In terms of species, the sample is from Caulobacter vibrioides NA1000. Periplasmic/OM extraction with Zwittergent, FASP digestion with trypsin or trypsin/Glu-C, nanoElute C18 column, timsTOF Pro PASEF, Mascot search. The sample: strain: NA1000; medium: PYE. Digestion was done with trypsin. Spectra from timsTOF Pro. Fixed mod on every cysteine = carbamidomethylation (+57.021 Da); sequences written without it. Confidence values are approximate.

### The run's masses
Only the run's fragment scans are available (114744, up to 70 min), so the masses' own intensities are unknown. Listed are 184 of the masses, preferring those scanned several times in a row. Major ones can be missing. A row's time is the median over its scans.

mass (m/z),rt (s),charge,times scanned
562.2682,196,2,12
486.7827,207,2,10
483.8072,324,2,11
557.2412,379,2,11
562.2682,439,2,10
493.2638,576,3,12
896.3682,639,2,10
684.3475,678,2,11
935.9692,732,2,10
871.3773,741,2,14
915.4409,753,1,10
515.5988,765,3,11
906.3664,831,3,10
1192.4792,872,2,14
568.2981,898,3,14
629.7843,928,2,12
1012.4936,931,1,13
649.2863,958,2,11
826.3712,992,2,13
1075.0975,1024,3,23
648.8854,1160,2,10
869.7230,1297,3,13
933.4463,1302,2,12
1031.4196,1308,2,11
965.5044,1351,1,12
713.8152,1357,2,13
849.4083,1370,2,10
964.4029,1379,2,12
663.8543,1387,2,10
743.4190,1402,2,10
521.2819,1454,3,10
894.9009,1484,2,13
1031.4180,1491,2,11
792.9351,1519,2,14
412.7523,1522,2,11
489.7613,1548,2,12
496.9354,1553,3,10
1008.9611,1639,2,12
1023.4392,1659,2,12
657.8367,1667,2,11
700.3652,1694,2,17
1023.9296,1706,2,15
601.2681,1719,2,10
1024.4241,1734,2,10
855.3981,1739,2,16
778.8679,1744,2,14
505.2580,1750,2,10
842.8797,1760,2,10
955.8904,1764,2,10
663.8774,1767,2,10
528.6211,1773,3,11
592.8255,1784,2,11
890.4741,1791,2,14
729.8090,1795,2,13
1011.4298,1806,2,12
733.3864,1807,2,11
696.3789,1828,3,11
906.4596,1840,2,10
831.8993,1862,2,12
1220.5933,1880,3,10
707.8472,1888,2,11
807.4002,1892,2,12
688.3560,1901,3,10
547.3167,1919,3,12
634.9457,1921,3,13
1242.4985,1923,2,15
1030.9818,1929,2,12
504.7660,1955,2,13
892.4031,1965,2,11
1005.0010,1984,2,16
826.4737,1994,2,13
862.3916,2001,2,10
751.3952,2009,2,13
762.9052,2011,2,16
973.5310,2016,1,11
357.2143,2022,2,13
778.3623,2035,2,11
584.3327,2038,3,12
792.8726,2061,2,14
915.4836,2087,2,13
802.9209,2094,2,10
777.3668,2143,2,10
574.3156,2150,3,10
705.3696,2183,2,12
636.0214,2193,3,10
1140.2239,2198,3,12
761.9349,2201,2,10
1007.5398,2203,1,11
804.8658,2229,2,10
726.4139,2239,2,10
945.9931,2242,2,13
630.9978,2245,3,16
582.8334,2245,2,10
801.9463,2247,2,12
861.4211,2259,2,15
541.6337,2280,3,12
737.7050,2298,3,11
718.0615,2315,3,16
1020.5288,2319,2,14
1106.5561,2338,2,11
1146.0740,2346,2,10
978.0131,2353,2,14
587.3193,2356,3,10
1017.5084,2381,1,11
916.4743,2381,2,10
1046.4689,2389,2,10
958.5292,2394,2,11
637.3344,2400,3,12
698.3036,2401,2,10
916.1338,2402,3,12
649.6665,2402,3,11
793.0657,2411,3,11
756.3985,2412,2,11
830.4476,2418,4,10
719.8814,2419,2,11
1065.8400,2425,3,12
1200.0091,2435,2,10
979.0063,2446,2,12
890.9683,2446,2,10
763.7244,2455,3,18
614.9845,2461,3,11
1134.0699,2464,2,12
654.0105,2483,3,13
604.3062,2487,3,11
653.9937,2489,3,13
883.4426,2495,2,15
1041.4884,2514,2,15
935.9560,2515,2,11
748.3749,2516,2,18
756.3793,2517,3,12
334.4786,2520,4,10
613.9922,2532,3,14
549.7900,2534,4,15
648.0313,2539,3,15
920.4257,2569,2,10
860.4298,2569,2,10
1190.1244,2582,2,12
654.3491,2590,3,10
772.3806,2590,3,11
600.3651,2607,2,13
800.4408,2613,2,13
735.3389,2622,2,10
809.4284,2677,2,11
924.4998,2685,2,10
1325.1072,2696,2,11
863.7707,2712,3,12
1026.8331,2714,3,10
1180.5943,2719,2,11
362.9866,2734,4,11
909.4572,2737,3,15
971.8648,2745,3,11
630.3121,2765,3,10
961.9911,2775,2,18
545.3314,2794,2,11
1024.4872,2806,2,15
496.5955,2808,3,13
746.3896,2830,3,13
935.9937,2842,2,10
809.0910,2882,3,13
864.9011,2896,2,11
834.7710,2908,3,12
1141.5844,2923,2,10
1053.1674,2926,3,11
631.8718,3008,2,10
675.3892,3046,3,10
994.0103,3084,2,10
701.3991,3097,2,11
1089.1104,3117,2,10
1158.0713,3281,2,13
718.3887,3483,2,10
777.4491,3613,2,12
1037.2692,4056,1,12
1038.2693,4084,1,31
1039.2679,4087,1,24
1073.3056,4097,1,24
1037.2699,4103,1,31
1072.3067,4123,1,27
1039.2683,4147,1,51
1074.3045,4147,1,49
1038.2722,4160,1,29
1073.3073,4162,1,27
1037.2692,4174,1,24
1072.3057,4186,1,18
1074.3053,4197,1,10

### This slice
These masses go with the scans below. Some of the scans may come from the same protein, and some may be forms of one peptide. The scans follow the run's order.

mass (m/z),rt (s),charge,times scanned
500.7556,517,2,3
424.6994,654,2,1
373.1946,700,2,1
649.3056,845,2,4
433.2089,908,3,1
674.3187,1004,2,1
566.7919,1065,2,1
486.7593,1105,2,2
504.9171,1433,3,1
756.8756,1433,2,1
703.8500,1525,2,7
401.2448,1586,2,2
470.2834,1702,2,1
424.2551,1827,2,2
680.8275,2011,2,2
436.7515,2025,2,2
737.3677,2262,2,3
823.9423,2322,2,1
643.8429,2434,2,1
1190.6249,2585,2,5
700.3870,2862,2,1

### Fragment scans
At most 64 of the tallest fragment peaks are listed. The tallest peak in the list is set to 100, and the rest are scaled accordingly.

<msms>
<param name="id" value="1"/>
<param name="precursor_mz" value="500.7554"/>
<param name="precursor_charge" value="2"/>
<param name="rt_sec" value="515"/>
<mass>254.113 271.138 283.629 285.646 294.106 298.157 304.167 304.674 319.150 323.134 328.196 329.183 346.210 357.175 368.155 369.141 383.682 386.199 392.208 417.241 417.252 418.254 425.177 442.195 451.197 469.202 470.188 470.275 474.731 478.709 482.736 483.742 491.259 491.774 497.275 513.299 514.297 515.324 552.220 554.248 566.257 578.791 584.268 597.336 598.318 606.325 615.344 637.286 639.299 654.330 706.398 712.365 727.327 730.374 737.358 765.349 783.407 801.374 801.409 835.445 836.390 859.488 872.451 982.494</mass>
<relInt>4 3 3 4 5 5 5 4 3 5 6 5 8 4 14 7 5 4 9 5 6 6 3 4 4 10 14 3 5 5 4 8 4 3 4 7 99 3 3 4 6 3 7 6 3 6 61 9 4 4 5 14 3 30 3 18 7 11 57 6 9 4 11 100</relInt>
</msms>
Assignments: y3+ 346.21; y4+ 417.24; y5+ 514.30; y6+ 615.34; y7+ 730.37; y8+ 801.41; y9+ 872.45; b3+ 271.14; b6+ 584.27; y3-H2O+ 328.20; y3-NH3+ 329.18; y5-NH3+ 497.28; y6-H2O+ 597.34; y6-NH3+ 598.32; y7-H2O+ 712.37; y7-NH3++ 357.18; y8-H2O+ 783.41; y8-H2O++ 392.21; b3-NH3+ 254.11; b4-H2O+ 368.16; b4-NH3+ 369.14; b5-H2O+ 469.20; b5-NH3+ 470.19; b6-H2O+ 566.26; b7-H2O+ 637.29; b8-H2O+ 765.35; b9-H2O+ 836.39
Likeliest peptide: QAADTPAQAK, probability 0.99

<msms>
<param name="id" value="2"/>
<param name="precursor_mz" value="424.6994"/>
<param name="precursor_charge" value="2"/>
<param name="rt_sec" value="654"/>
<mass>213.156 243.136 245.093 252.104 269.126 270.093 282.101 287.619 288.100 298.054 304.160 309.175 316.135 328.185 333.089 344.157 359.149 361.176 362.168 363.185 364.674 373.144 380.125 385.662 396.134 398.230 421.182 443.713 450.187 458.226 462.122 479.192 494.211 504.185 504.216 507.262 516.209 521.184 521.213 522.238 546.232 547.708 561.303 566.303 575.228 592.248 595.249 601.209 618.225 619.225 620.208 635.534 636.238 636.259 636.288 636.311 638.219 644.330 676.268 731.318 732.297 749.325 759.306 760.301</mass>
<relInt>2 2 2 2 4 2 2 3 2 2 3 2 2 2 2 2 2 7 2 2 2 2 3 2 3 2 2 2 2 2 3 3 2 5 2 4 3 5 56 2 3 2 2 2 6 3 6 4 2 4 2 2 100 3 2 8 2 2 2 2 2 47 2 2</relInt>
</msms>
Assignments: y2+ 304.16; y4+ 521.21; y5+ 636.24; y6+ 749.33; b2+ 213.16; b3+ 328.19; y3-NH3+ 344.16; y4-NH3+ 504.19; y4-H2O++ 252.10; y5-H2O+ 618.23; y6-H2O+ 731.32; y6-NH3+ 732.30
Likeliest peptide: VLDCGER, probability 0.99

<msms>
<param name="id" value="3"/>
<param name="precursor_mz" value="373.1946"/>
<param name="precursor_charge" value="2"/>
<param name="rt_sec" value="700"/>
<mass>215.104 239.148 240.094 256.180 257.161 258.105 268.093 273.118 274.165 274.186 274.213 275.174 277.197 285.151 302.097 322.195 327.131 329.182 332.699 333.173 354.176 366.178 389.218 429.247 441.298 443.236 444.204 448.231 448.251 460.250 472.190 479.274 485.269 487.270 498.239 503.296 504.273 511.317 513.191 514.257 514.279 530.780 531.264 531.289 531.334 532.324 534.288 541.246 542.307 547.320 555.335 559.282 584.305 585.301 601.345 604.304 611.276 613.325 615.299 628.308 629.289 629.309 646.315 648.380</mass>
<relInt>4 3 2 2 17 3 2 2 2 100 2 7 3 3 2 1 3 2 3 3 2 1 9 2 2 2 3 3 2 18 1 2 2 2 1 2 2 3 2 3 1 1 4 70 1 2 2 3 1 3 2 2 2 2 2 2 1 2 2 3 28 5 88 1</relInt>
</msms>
Assignments: y2+ 274.19; y3+ 389.22; y4+ 460.25; y5+ 531.29; y6+ 646.32; b2+ 215.10; y2-NH3+ 257.16; y5-NH3+ 514.26; y6-H2O+ 628.31; y6-NH3+ 629.29
Likeliest peptide: VDAADVR, probability 0.99

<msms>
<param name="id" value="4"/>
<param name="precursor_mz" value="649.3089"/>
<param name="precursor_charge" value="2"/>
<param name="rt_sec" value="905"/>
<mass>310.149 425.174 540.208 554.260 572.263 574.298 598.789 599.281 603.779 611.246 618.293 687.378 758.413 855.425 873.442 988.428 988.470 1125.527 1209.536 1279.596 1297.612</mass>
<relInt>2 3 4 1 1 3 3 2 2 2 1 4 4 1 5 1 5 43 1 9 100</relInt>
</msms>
Assignments: y5+ 574.30; y6+ 687.38; y7+ 758.41; y8+ 873.44; y9+ 988.47; y10+ 1125.53; y11++ 598.79; b3+ 310.15; b4+ 425.17; b5+ 540.21; b6+ 611.25; y8-H2O+ 855.43; y10-H2O++ 554.26; precursor+ 1297.61
Likeliest peptide: TAHDDAINDAVR, probability 0.99

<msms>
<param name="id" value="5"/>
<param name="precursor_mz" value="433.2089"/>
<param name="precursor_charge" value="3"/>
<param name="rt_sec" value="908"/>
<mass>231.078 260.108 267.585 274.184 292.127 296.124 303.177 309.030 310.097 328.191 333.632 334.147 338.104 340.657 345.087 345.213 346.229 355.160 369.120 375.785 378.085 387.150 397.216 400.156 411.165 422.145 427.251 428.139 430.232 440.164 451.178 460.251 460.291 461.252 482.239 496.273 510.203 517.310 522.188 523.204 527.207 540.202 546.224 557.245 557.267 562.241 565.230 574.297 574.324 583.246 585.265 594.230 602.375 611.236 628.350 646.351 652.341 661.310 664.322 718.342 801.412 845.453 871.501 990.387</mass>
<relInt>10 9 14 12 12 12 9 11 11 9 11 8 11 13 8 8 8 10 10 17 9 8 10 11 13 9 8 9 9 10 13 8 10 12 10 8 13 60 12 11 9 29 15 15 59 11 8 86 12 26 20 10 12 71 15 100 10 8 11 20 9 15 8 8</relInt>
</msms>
Same neutral mass as scan 4, at another charge and at about the same time. The peaks in common include that scan's b5+, b6+ and y5+.
Assignments: y2+ 274.18; y4+ 460.25; y5+ 574.30; b5+ 540.20; b6+ 611.24; y5-NH3+ 557.27; b5-H2O+ 522.19; a6+ 583.25
Likeliest peptide: TAHDDAINDAVR, probability 0.90

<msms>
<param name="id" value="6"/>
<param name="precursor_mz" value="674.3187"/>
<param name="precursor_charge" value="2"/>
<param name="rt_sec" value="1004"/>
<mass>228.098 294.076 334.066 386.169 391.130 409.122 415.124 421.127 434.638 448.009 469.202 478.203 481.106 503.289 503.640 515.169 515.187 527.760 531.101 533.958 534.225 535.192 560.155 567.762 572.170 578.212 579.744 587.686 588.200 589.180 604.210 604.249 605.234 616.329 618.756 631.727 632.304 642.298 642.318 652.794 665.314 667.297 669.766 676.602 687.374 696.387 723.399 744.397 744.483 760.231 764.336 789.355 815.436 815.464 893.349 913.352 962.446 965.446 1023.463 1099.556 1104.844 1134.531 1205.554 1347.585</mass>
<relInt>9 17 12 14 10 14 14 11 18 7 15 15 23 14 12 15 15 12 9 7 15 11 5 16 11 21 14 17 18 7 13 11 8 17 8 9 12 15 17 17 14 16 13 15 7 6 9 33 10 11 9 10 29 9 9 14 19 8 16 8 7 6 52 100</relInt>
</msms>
Assignments: y6+ 687.37; y7+ 744.40; y8+ 815.44; y11+ 1134.53; y11++ 567.76; y12+ 1205.55; b5+ 386.17; b7+ 604.25; b6-CH4SO+ 469.20; b6-H2O+ 515.19; precursor-CH4SO++ 642.32; precursor-H2O++ 665.31; int(AGDM(+15.99)) 391.13
Likeliest peptide: AAAGDM(+15.99)AGAEQALR, probability 0.90

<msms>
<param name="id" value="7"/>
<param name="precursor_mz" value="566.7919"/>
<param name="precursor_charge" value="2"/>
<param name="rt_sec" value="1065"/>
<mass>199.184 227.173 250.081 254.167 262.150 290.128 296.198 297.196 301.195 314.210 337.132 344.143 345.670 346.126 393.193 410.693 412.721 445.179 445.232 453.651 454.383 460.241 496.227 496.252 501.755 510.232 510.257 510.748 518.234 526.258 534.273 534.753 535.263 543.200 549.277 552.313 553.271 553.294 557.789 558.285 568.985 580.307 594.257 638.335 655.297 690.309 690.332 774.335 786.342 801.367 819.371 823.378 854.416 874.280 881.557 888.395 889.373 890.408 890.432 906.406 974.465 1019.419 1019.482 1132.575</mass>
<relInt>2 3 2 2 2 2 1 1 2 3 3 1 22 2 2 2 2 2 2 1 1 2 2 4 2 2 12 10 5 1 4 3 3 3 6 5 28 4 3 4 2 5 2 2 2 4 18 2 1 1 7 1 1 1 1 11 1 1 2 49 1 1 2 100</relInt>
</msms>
Assignments: y2+ 262.15; y4+ 496.25; y5+ 553.27; y6+ 690.33; y6++ 345.67; y7+ 819.37; y8+ 906.41; y9+ 1019.48; b2+ 227.17; b3+ 314.21; b5+ 580.31; y5-H2O+ 535.26; y7-H2O+ 801.37; y8-H2O+ 888.40; y8-NH3+ 889.37; b3-H2O+ 296.20; a2+ 199.18; a5+ 552.31; precursor-H2O++ 557.79; precursor-NH3++ 558.29; precursor+ 1132.58
Likeliest peptide: LLSEHGSFSR, probability 0.99

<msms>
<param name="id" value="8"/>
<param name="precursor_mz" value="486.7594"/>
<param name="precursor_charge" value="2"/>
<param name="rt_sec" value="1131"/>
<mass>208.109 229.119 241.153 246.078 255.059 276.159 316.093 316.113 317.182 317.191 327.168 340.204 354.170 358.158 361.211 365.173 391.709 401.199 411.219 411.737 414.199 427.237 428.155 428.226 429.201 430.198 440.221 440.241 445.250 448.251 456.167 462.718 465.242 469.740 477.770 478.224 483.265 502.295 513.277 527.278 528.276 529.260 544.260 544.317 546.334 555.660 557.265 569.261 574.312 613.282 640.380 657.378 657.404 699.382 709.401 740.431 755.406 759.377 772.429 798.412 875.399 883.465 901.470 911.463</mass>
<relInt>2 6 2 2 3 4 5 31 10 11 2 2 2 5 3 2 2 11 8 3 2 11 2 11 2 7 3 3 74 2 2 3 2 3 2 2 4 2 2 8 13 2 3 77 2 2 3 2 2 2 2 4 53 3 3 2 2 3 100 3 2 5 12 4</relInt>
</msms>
Assignments: y3+ 317.19; y4+ 445.25; y5+ 544.32; y6+ 657.40; y7+ 772.43; y8+ 901.47; b3+ 316.11; b4+ 429.20; y4-H2O+ 427.24; y4-NH3+ 428.23; y6-NH3+ 640.38; y7-NH3+ 755.41; y8-H2O+ 883.47; a4+ 401.20; int(DL) 229.12; int(EDL) 358.16
Likeliest peptide: AEDLVQAAR, probability 0.99

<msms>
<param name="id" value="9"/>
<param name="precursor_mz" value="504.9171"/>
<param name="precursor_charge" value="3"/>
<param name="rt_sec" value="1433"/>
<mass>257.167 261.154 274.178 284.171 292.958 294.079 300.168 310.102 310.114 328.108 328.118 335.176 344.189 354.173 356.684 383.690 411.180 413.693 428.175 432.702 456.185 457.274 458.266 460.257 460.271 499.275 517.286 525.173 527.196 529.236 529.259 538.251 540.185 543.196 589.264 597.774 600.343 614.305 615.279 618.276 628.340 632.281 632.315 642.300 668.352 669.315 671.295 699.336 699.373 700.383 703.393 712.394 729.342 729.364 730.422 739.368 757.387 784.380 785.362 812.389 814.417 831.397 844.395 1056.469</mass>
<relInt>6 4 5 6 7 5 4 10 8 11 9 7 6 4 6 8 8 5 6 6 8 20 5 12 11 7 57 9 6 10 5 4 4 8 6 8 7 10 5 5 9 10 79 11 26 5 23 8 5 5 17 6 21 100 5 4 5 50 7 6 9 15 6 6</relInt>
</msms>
Assignments: y3+ 460.27; y4+ 517.29; y5+ 632.32; y6+ 729.36; y7+ 844.40; y9+ 1056.47; b4+ 457.27; b6++ 335.18; b7+ 784.38; y4-H2O+ 499.28; y5-H2O+ 614.31; y5-NH3+ 615.28; y7-H2O++ 413.69; b7-H2O++ 383.69; b8-NH3++ 432.70; int(KQS) 344.19; int(QSPD) 428.18; int(PDGW) 456.19
Likeliest peptide: LKQSPDDPDGWVR, probability 0.99

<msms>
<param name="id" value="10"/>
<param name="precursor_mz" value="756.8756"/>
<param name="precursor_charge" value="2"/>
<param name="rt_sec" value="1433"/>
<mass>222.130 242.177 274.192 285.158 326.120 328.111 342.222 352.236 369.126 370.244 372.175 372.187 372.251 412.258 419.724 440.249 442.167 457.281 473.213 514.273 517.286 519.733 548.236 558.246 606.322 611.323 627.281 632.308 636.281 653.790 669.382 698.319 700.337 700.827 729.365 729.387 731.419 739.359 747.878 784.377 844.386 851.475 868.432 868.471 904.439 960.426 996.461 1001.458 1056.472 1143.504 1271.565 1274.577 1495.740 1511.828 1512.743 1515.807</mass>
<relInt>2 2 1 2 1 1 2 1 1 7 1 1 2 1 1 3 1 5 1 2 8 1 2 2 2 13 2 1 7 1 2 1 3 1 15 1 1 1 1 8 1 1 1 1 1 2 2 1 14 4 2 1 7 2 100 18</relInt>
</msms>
The same neutral mass as scan 9, in a different charge state and at about the same time. Recurring here: that scan's b4+, b7+, y4+, y5+, y6+, y7+ and y9+.
Assignments: y2+ 274.19; y4+ 517.29; y5+ 632.31; y6+ 729.37; y7+ 844.39; y9+ 1056.47; y10+ 1143.50; y11+ 1271.57; y11++ 636.28; y12++ 700.34; b3+ 370.24; b4+ 457.28; b7+ 784.38; b9+ 996.46; y9-H2O++ 519.73; y11-H2O++ 627.28; b3-H2O+ 352.24; b4-NH3+ 440.25; precursor-H2O++ 747.88; precursor+ 1512.74; int(PDD) 328.11
Likeliest peptide: LKQSPDDPDGWVR, probability 0.99

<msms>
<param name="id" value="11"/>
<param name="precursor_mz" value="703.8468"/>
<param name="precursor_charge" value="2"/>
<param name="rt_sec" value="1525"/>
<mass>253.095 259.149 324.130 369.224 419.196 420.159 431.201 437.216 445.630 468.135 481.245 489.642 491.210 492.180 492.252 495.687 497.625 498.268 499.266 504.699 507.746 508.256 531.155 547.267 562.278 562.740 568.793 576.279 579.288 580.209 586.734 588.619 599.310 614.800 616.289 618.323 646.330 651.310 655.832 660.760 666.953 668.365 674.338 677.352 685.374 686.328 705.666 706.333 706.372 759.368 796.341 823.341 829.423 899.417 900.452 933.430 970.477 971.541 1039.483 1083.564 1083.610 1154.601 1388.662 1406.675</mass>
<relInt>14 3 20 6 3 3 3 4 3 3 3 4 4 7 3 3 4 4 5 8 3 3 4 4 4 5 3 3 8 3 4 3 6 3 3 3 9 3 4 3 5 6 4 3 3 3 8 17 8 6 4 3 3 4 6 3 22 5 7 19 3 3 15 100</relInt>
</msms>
Assignments: y3+ 369.22; y4+ 498.27; y6+ 668.37; y9+ 970.48; y10+ 1083.56; y11+ 1154.60; y12++ 646.33; b2+ 253.10; b3+ 324.13; b4+ 437.22; b5+ 508.26; b6+ 579.29; b8+ 796.34; y4-NH3+ 481.25; y11-H2O++ 568.79
Likeliest peptide: DHALAACGLEPPR, probability 0.99

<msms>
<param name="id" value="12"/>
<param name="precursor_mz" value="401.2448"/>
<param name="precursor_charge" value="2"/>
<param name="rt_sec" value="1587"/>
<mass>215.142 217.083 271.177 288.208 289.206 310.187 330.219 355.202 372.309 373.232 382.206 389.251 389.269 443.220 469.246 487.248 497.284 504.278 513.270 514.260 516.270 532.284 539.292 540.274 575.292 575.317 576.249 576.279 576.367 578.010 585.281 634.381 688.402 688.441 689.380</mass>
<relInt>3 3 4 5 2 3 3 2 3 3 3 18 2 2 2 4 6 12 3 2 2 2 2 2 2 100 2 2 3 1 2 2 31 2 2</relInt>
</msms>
Assignments: y2+ 288.21; y3+ 389.25; y4+ 504.28; y5+ 575.32; y6+ 688.40; y2-NH3+ 271.18; y4-NH3+ 487.25; int(TL) 215.14; int(DT) 217.08
Likeliest peptide: LLADTLR, probability 0.99

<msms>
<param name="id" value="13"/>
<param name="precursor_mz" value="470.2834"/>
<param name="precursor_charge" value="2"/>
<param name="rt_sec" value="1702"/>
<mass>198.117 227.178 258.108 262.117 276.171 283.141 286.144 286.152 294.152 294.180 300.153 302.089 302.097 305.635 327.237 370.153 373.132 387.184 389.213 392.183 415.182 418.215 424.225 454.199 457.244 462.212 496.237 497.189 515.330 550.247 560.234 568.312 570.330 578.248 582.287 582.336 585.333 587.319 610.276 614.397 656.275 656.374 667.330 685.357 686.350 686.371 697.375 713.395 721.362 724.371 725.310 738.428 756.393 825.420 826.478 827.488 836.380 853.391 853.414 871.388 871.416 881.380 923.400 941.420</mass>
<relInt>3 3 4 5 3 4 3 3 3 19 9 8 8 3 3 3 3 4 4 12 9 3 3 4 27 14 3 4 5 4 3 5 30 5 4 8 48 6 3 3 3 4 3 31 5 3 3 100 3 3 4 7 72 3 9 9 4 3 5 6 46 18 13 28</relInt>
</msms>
Assignments: y3+ 389.21; y5+ 585.33; y6+ 656.37; y7+ 713.40; y8+ 826.48; b2+ 227.18; y5-NH3+ 568.31; y8+ iso1 827.49
Likeliest peptide: ILGAPVVDR, probability 0.99

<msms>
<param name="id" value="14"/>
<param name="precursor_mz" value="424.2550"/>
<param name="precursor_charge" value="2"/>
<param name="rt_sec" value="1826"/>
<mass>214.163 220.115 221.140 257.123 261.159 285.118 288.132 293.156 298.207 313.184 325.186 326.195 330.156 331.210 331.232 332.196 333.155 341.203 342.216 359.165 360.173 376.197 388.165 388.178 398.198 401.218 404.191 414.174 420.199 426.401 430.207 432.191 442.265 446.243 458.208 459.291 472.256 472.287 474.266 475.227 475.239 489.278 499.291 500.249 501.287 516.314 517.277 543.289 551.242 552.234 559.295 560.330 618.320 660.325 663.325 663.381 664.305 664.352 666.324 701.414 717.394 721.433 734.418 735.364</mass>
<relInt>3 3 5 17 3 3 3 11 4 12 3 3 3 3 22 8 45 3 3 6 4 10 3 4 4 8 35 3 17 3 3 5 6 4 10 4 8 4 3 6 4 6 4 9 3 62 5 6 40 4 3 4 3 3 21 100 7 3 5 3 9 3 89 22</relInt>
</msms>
Assignments: y3+ 331.23; y4+ 459.29; y5+ 516.31; y6+ 663.38; y7+ 734.42; b3+ 332.20; b5+ 517.28; y4-NH3+ 442.27; y5-NH3+ 499.29; y7-NH3+ 717.39; b5-NH3+ 500.25; a5+ 489.28; int(GQA) 257.12; int(QAL) 313.18; int(FGQ) 333.16; int(AFGQ) 404.19
Likeliest peptide: LAFGQALK, probability 0.99

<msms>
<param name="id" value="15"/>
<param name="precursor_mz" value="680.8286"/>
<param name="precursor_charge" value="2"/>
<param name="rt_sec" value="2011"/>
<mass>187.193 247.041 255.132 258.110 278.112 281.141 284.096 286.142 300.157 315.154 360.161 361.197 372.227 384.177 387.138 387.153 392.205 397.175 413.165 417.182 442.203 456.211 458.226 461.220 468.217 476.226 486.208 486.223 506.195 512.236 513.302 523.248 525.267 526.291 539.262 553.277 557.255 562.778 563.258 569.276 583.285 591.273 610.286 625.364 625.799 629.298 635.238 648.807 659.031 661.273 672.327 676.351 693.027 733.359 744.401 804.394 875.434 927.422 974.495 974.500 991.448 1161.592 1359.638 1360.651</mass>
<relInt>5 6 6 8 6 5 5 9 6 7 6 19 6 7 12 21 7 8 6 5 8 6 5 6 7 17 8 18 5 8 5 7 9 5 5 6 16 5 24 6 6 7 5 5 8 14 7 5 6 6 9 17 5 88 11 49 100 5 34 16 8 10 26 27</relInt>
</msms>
Assignments: y2+ 361.20; y3+ 476.23; y4+ 563.26; y5+ 676.35; y6+ 733.36; y7+ 804.39; y8+ 875.43; y9+ 974.50; b3+ 258.11; b4+ 387.15; b5+ 486.22; b6+ 557.26; b5-H2O+ 468.22; b7-H2O+ 610.29; a5+ 458.23; precursor-NH3++ 672.33; precursor+ 1360.65; int(GEV) 286.14; int(EVA) 300.16
Likeliest peptide: AEGEVAAGLSDWR, probability 0.99

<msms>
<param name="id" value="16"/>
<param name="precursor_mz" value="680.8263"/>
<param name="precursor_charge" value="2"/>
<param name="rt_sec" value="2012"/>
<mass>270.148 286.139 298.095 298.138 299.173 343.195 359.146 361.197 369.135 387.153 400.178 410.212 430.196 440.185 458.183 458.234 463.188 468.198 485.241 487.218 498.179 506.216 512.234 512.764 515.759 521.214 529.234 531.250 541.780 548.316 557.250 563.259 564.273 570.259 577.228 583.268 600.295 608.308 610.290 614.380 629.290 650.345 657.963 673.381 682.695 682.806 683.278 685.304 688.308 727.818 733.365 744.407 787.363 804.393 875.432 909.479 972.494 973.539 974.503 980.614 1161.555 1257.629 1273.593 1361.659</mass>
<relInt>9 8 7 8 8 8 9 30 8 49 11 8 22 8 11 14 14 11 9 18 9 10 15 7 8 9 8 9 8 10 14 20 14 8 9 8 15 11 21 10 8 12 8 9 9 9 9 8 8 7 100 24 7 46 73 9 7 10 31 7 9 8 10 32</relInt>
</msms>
Same precursor as scan 15 and at about the same time. The peaks in common include that scan's b4+, b6+, y2+, y4+, y6+, y7+, y8+ and y9+.
Assignments: y2+ 361.20; y4+ 563.26; y6+ 733.37; y7+ 804.39; y8+ 875.43; y9+ 974.50; b4+ 387.15; b6+ 557.25; b8+ 685.30; y7-NH3+ 787.36; b4-H2O+ 369.14; b7-H2O+ 610.29; int(GEV) 286.14; int(VAAG) 299.17
Likeliest peptide: AEGEVAAGLSDWR, probability 0.99

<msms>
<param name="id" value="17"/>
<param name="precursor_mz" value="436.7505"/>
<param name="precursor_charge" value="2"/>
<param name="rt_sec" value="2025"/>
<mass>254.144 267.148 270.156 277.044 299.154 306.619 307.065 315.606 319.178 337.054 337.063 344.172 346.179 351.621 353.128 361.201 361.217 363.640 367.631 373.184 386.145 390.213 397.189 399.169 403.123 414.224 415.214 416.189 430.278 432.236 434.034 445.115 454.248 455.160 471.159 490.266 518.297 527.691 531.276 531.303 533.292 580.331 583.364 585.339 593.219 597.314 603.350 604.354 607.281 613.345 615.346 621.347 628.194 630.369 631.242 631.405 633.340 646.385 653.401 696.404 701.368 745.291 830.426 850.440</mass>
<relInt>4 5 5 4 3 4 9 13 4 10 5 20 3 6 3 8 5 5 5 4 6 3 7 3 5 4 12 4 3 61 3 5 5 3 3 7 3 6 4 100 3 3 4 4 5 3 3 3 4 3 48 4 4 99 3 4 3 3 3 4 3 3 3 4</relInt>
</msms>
Assignments: y2+ 361.20; y3+ 432.24; y4+ 531.30; y5+ 630.37; y2-NH3+ 344.17; y3-H2O+ 414.22; y3-NH3+ 415.21; y5-NH3+ 613.35
Likeliest peptide: EIVVAWR, probability 0.95

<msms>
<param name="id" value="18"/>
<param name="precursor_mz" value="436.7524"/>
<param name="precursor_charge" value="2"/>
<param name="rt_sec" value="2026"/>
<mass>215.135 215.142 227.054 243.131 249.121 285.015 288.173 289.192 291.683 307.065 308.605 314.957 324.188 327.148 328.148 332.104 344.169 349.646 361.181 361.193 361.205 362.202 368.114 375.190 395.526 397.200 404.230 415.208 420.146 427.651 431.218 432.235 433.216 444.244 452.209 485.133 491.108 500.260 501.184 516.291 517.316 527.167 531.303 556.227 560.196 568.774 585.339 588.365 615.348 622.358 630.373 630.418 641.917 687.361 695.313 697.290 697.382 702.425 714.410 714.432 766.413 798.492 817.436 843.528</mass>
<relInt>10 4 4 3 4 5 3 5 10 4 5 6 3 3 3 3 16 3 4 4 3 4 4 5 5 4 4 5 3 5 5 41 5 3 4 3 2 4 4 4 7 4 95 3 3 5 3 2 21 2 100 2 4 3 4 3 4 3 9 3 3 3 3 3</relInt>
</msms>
Same precursor as scan 17 and at about the same time. Recurring here: that scan's y2+, y3+, y4+ and y5+.
Assignments: y2+ 361.19; y3+ 432.24; y4+ 531.30; y5+ 630.37; b2+ 243.13; y2-NH3+ 344.17; y3-NH3+ 415.21; b3-H2O+ 324.19; a2+ 215.14
Likeliest peptide: EIVVAWR, probability 0.95

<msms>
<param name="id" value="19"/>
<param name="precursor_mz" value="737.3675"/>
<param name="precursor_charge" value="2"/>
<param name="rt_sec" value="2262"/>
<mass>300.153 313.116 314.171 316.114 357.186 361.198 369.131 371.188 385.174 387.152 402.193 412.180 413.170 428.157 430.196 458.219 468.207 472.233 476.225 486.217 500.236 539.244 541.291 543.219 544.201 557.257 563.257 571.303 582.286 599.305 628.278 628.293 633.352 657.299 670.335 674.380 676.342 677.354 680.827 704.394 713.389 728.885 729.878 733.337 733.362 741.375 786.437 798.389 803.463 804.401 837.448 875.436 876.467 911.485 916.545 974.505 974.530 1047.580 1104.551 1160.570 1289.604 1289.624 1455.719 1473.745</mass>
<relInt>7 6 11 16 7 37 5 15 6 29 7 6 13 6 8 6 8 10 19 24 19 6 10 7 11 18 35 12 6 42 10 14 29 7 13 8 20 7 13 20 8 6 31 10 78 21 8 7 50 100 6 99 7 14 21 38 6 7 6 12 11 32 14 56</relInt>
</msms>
Relative to scan 15, this peptide measures about 113.08 Da heavier. Recurring here: that scan's y2+, y3+, y4+, y5+, y6+, y7+, y8+ and y9+. Shifted by that mass: that scan's b3+ to 371.19 (b4+ here), b4+ to 500.24 (b5+ here), b5+ to 599.31 (b6+ here), b6+ to 670.34 (b7+ here).
Assignments: y2+ 361.20; y3+ 476.23; y4+ 563.26; y5+ 676.34; y6+ 733.36; y7+ 804.40; y8+ 875.44; y9+ 974.51; y11+ 1160.57; y12+ 1289.60; y13++ 680.83; b3+ 314.17; b4+ 371.19; b5+ 500.24; b6+ 599.31; b7+ 670.34; b8+ 741.38; b10+ 911.49; y3-H2O+ 458.22; int(EVA) 300.15; int(EGE) 316.11; int(AEGE) 387.15
Likeliest peptide: IAEGEVAAGLSDWR, probability 0.99

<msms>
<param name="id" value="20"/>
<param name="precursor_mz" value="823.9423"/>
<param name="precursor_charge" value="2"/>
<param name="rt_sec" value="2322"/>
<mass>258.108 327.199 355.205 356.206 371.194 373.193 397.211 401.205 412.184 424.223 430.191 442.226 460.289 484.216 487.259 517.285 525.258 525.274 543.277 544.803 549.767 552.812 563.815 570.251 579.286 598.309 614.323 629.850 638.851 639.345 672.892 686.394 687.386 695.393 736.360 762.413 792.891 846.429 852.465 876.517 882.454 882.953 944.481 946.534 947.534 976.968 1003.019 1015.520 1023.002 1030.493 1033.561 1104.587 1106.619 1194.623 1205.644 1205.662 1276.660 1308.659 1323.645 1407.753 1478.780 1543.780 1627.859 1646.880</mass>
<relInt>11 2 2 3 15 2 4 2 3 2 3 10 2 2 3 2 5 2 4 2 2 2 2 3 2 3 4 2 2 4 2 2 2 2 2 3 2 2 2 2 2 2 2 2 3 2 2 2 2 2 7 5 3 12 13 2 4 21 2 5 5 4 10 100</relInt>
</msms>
Assignments: y4+ 487.26; y6+ 762.41; y8+ 946.53; y9+ 1033.56; y9++ 517.29; y10+ 1104.59; y10++ 552.81; y11+ 1205.64; y12++ 638.85; y13++ 695.39; b3+ 258.11; b4+ 371.19; b5+ 442.23; b6+ 543.28; b7+ 614.32; y5-NH3+ 598.31; y12-H2O++ 629.85; y13-H2O++ 686.39; b5-H2O+ 424.22; b6-H2O+ 525.27; precursor+ 1646.88; int(AALA) 327.20; int(ALFK) 460.29; y8+ iso1 947.53
Likeliest peptide: DAALATASALFKDQPK, probability 0.99

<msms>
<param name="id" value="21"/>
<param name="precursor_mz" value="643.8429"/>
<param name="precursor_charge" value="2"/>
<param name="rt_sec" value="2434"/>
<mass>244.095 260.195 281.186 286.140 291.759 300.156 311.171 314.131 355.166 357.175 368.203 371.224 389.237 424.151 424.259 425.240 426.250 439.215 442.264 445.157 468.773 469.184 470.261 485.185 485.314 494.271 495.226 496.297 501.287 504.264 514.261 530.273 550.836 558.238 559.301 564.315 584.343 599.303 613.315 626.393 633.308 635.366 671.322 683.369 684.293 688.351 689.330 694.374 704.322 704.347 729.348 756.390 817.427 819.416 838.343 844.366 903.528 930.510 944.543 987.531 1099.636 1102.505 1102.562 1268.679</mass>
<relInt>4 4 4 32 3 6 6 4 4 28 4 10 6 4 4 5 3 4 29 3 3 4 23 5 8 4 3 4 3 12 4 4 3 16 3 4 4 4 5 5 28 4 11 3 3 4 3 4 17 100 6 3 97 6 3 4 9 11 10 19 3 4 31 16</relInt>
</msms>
Assignments: y2+ 260.20; y3+ 389.24; y4+ 504.26; y5+ 633.31; y6+ 704.35; y7+ 817.43; y8+ 930.51; y9+ 987.53; y9++ 494.27; y10+ 1102.56; b3+ 300.16; b4+ 357.18; b5+ 470.26; y3-H2O+ 371.22; a5+ 442.26; int(LDG) 286.14; int(AEDE) 445.16
Likeliest peptide: ALDGLLAEDELK, probability 0.90 / AIDGLLAEDELK, probability 0.10
These differ only by I and L, which have the same mass.

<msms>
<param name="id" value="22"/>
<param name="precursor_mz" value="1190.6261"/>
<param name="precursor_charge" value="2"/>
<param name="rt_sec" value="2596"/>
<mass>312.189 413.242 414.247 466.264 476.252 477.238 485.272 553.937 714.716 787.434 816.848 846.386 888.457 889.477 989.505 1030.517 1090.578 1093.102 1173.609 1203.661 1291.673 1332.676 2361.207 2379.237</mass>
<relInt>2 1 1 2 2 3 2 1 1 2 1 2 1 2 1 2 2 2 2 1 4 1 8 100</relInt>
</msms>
Assignments: nothing assigned
Likeliest peptide: no peptide assigned
Some peaks fit a peptide that may have been co-isolated: TPITAFNTTTGAITTTPTISDVR, charge 2, m/z 1190.12; its peaks: b3+ 312.19; b4+ 413.24; y7+ 787.43; y10+ 1090.58; y11+ 1203.66

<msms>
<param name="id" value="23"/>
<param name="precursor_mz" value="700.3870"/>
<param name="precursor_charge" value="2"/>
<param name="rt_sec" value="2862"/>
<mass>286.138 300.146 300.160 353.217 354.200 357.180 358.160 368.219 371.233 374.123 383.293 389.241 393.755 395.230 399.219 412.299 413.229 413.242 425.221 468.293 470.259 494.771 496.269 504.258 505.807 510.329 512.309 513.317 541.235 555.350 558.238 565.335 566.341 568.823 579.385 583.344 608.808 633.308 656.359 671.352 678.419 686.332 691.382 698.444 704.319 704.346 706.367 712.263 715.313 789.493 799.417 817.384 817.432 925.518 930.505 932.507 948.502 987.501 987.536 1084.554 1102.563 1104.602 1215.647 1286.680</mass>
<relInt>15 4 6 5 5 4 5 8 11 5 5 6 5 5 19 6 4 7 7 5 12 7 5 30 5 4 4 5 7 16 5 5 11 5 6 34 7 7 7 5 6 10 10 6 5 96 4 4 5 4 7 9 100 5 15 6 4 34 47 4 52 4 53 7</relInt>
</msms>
Against scan 21, the neutral mass is about 113.09 Da heavier. The peaks in common include scan 21's y3+, y4+, y5+, y6+, y7+, y8+, y9+ and y10+. Moved by the same mass: scan 21's b3+ to 413.24 (b4+ here), b4+ to 470.26 (b5+ here), b5+ to 583.34 (b6+ here).
Assignments: y3+ 389.24; y4+ 504.26; y5+ 633.31; y6+ 704.35; y7+ 817.43; y8+ 930.51; y9+ 987.54; y10+ 1102.56; y11+ 1215.65; y12+ 1286.68; b4+ 413.24; b5+ 470.26; b6+ 583.34; y3-H2O+ 371.23; y6-H2O+ 686.33; y7-H2O+ 799.42; y10-H2O+ 1084.55; b4-H2O+ 395.23; b6-H2O+ 565.34; b7-H2O+ 678.42; a6+ 555.35; precursor-H2O++ 691.38; int(LDG) 286.14; int(DEL) 358.16
Likeliest peptide: LALDGLLAEDELK, probability 0.65 / LAIDGLLAEDELK, probability 0.30
These differ only by I and L, which have the same mass.

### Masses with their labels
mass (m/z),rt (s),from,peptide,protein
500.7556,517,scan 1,QAADTPAQAK,Cytochrome c-type biogenesis protein ccmI (A0A0H3CBP2)
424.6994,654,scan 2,VLDCGER,Heat shock protein 15 (A0A0H3C624)
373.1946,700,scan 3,VDAADVR,Cytochrome c-type biogenesis protein ccmI (A0A0H3CBP2)
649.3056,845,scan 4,TAHDDAINDAVR,Heat shock protein 15 (A0A0H3C624)
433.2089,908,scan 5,TAHDDAINDAVR,Heat shock protein 15 (A0A0H3C624)
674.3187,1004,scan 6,AAAGDM(+15.99)AGAEQALR,Cytochrome c-type biogenesis protein ccmI (A0A0H3CBP2)
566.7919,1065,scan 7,LLSEHGSFSR,LysR-family transcriptional regulator (A0A0H3CCL0)
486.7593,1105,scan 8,AEDLVQAAR,LysR-family transcriptional regulator (A0A0H3CCL0)
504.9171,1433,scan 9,LKQSPDDPDGWVR,Cytochrome c-type biogenesis protein ccmI (A0A0H3CBP2)
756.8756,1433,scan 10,LKQSPDDPDGWVR,Cytochrome c-type biogenesis protein ccmI (A0A0H3CBP2)
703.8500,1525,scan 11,DHALAACGLEPPR,LysR-family transcriptional regulator (A0A0H3CCL0)
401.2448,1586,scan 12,LLADTLR,LysR-family transcriptional regulator (A0A0H3CCL0)
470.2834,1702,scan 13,ILGAPVVDR,LysR-family transcriptional regulator (A0A0H3CCL0)
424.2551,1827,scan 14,LAFGQALK,Cytochrome c-type biogenesis protein ccmI (A0A0H3CBP2)
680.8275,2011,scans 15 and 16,AEGEVAAGLSDWR,Cytochrome c-type biogenesis protein ccmI (A0A0H3CBP2)
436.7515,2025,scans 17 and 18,EIVVAWR,LysR-family transcriptional regulator (A0A0H3CCL0)
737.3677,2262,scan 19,IAEGEVAAGLSDWR,Cytochrome c-type biogenesis protein ccmI (A0A0H3CBP2)
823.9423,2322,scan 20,DAALATASALFKDQPK,Cytochrome c-type biogenesis protein ccmI (A0A0H3CBP2)
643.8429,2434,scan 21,ALDGLLAEDELK,Cytochrome c-type biogenesis protein ccmI (A0A0H3CBP2)
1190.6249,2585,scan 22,unassigned,-
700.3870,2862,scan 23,LALDGLLAEDELK (I or L uncertain),Cytochrome c-type biogenesis protein ccmI (A0A0H3CBP2)

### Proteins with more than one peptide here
- Scans 1, 3, 6, 9, 10, 14, 15, 16, 19, 20, 21 and 23: 10 peptides of Cytochrome c-type biogenesis protein ccmI (CCNA_02850, A0A0H3CBP2). These scans cover residues 49-61, 166-179, 213-227, 237-250, 308-320, 335-350 and 357-366 of its 370 residues.
- Scans 2, 4 and 5: 2 peptides of Heat shock protein 15 (CCNA_00693, A0A0H3C624). These scans cover residues 2-13 and 76-82 of its 97 residues.
- Scans 7, 8, 11, 12, 13, 17 and 18: 6 peptides of LysR-family transcriptional regulator (CCNA_03811, A0A0H3CCL0). These scans cover residues 14-23, 45-53, 78-86, 205-217, 274-280 and 291-297 of its 300 residues.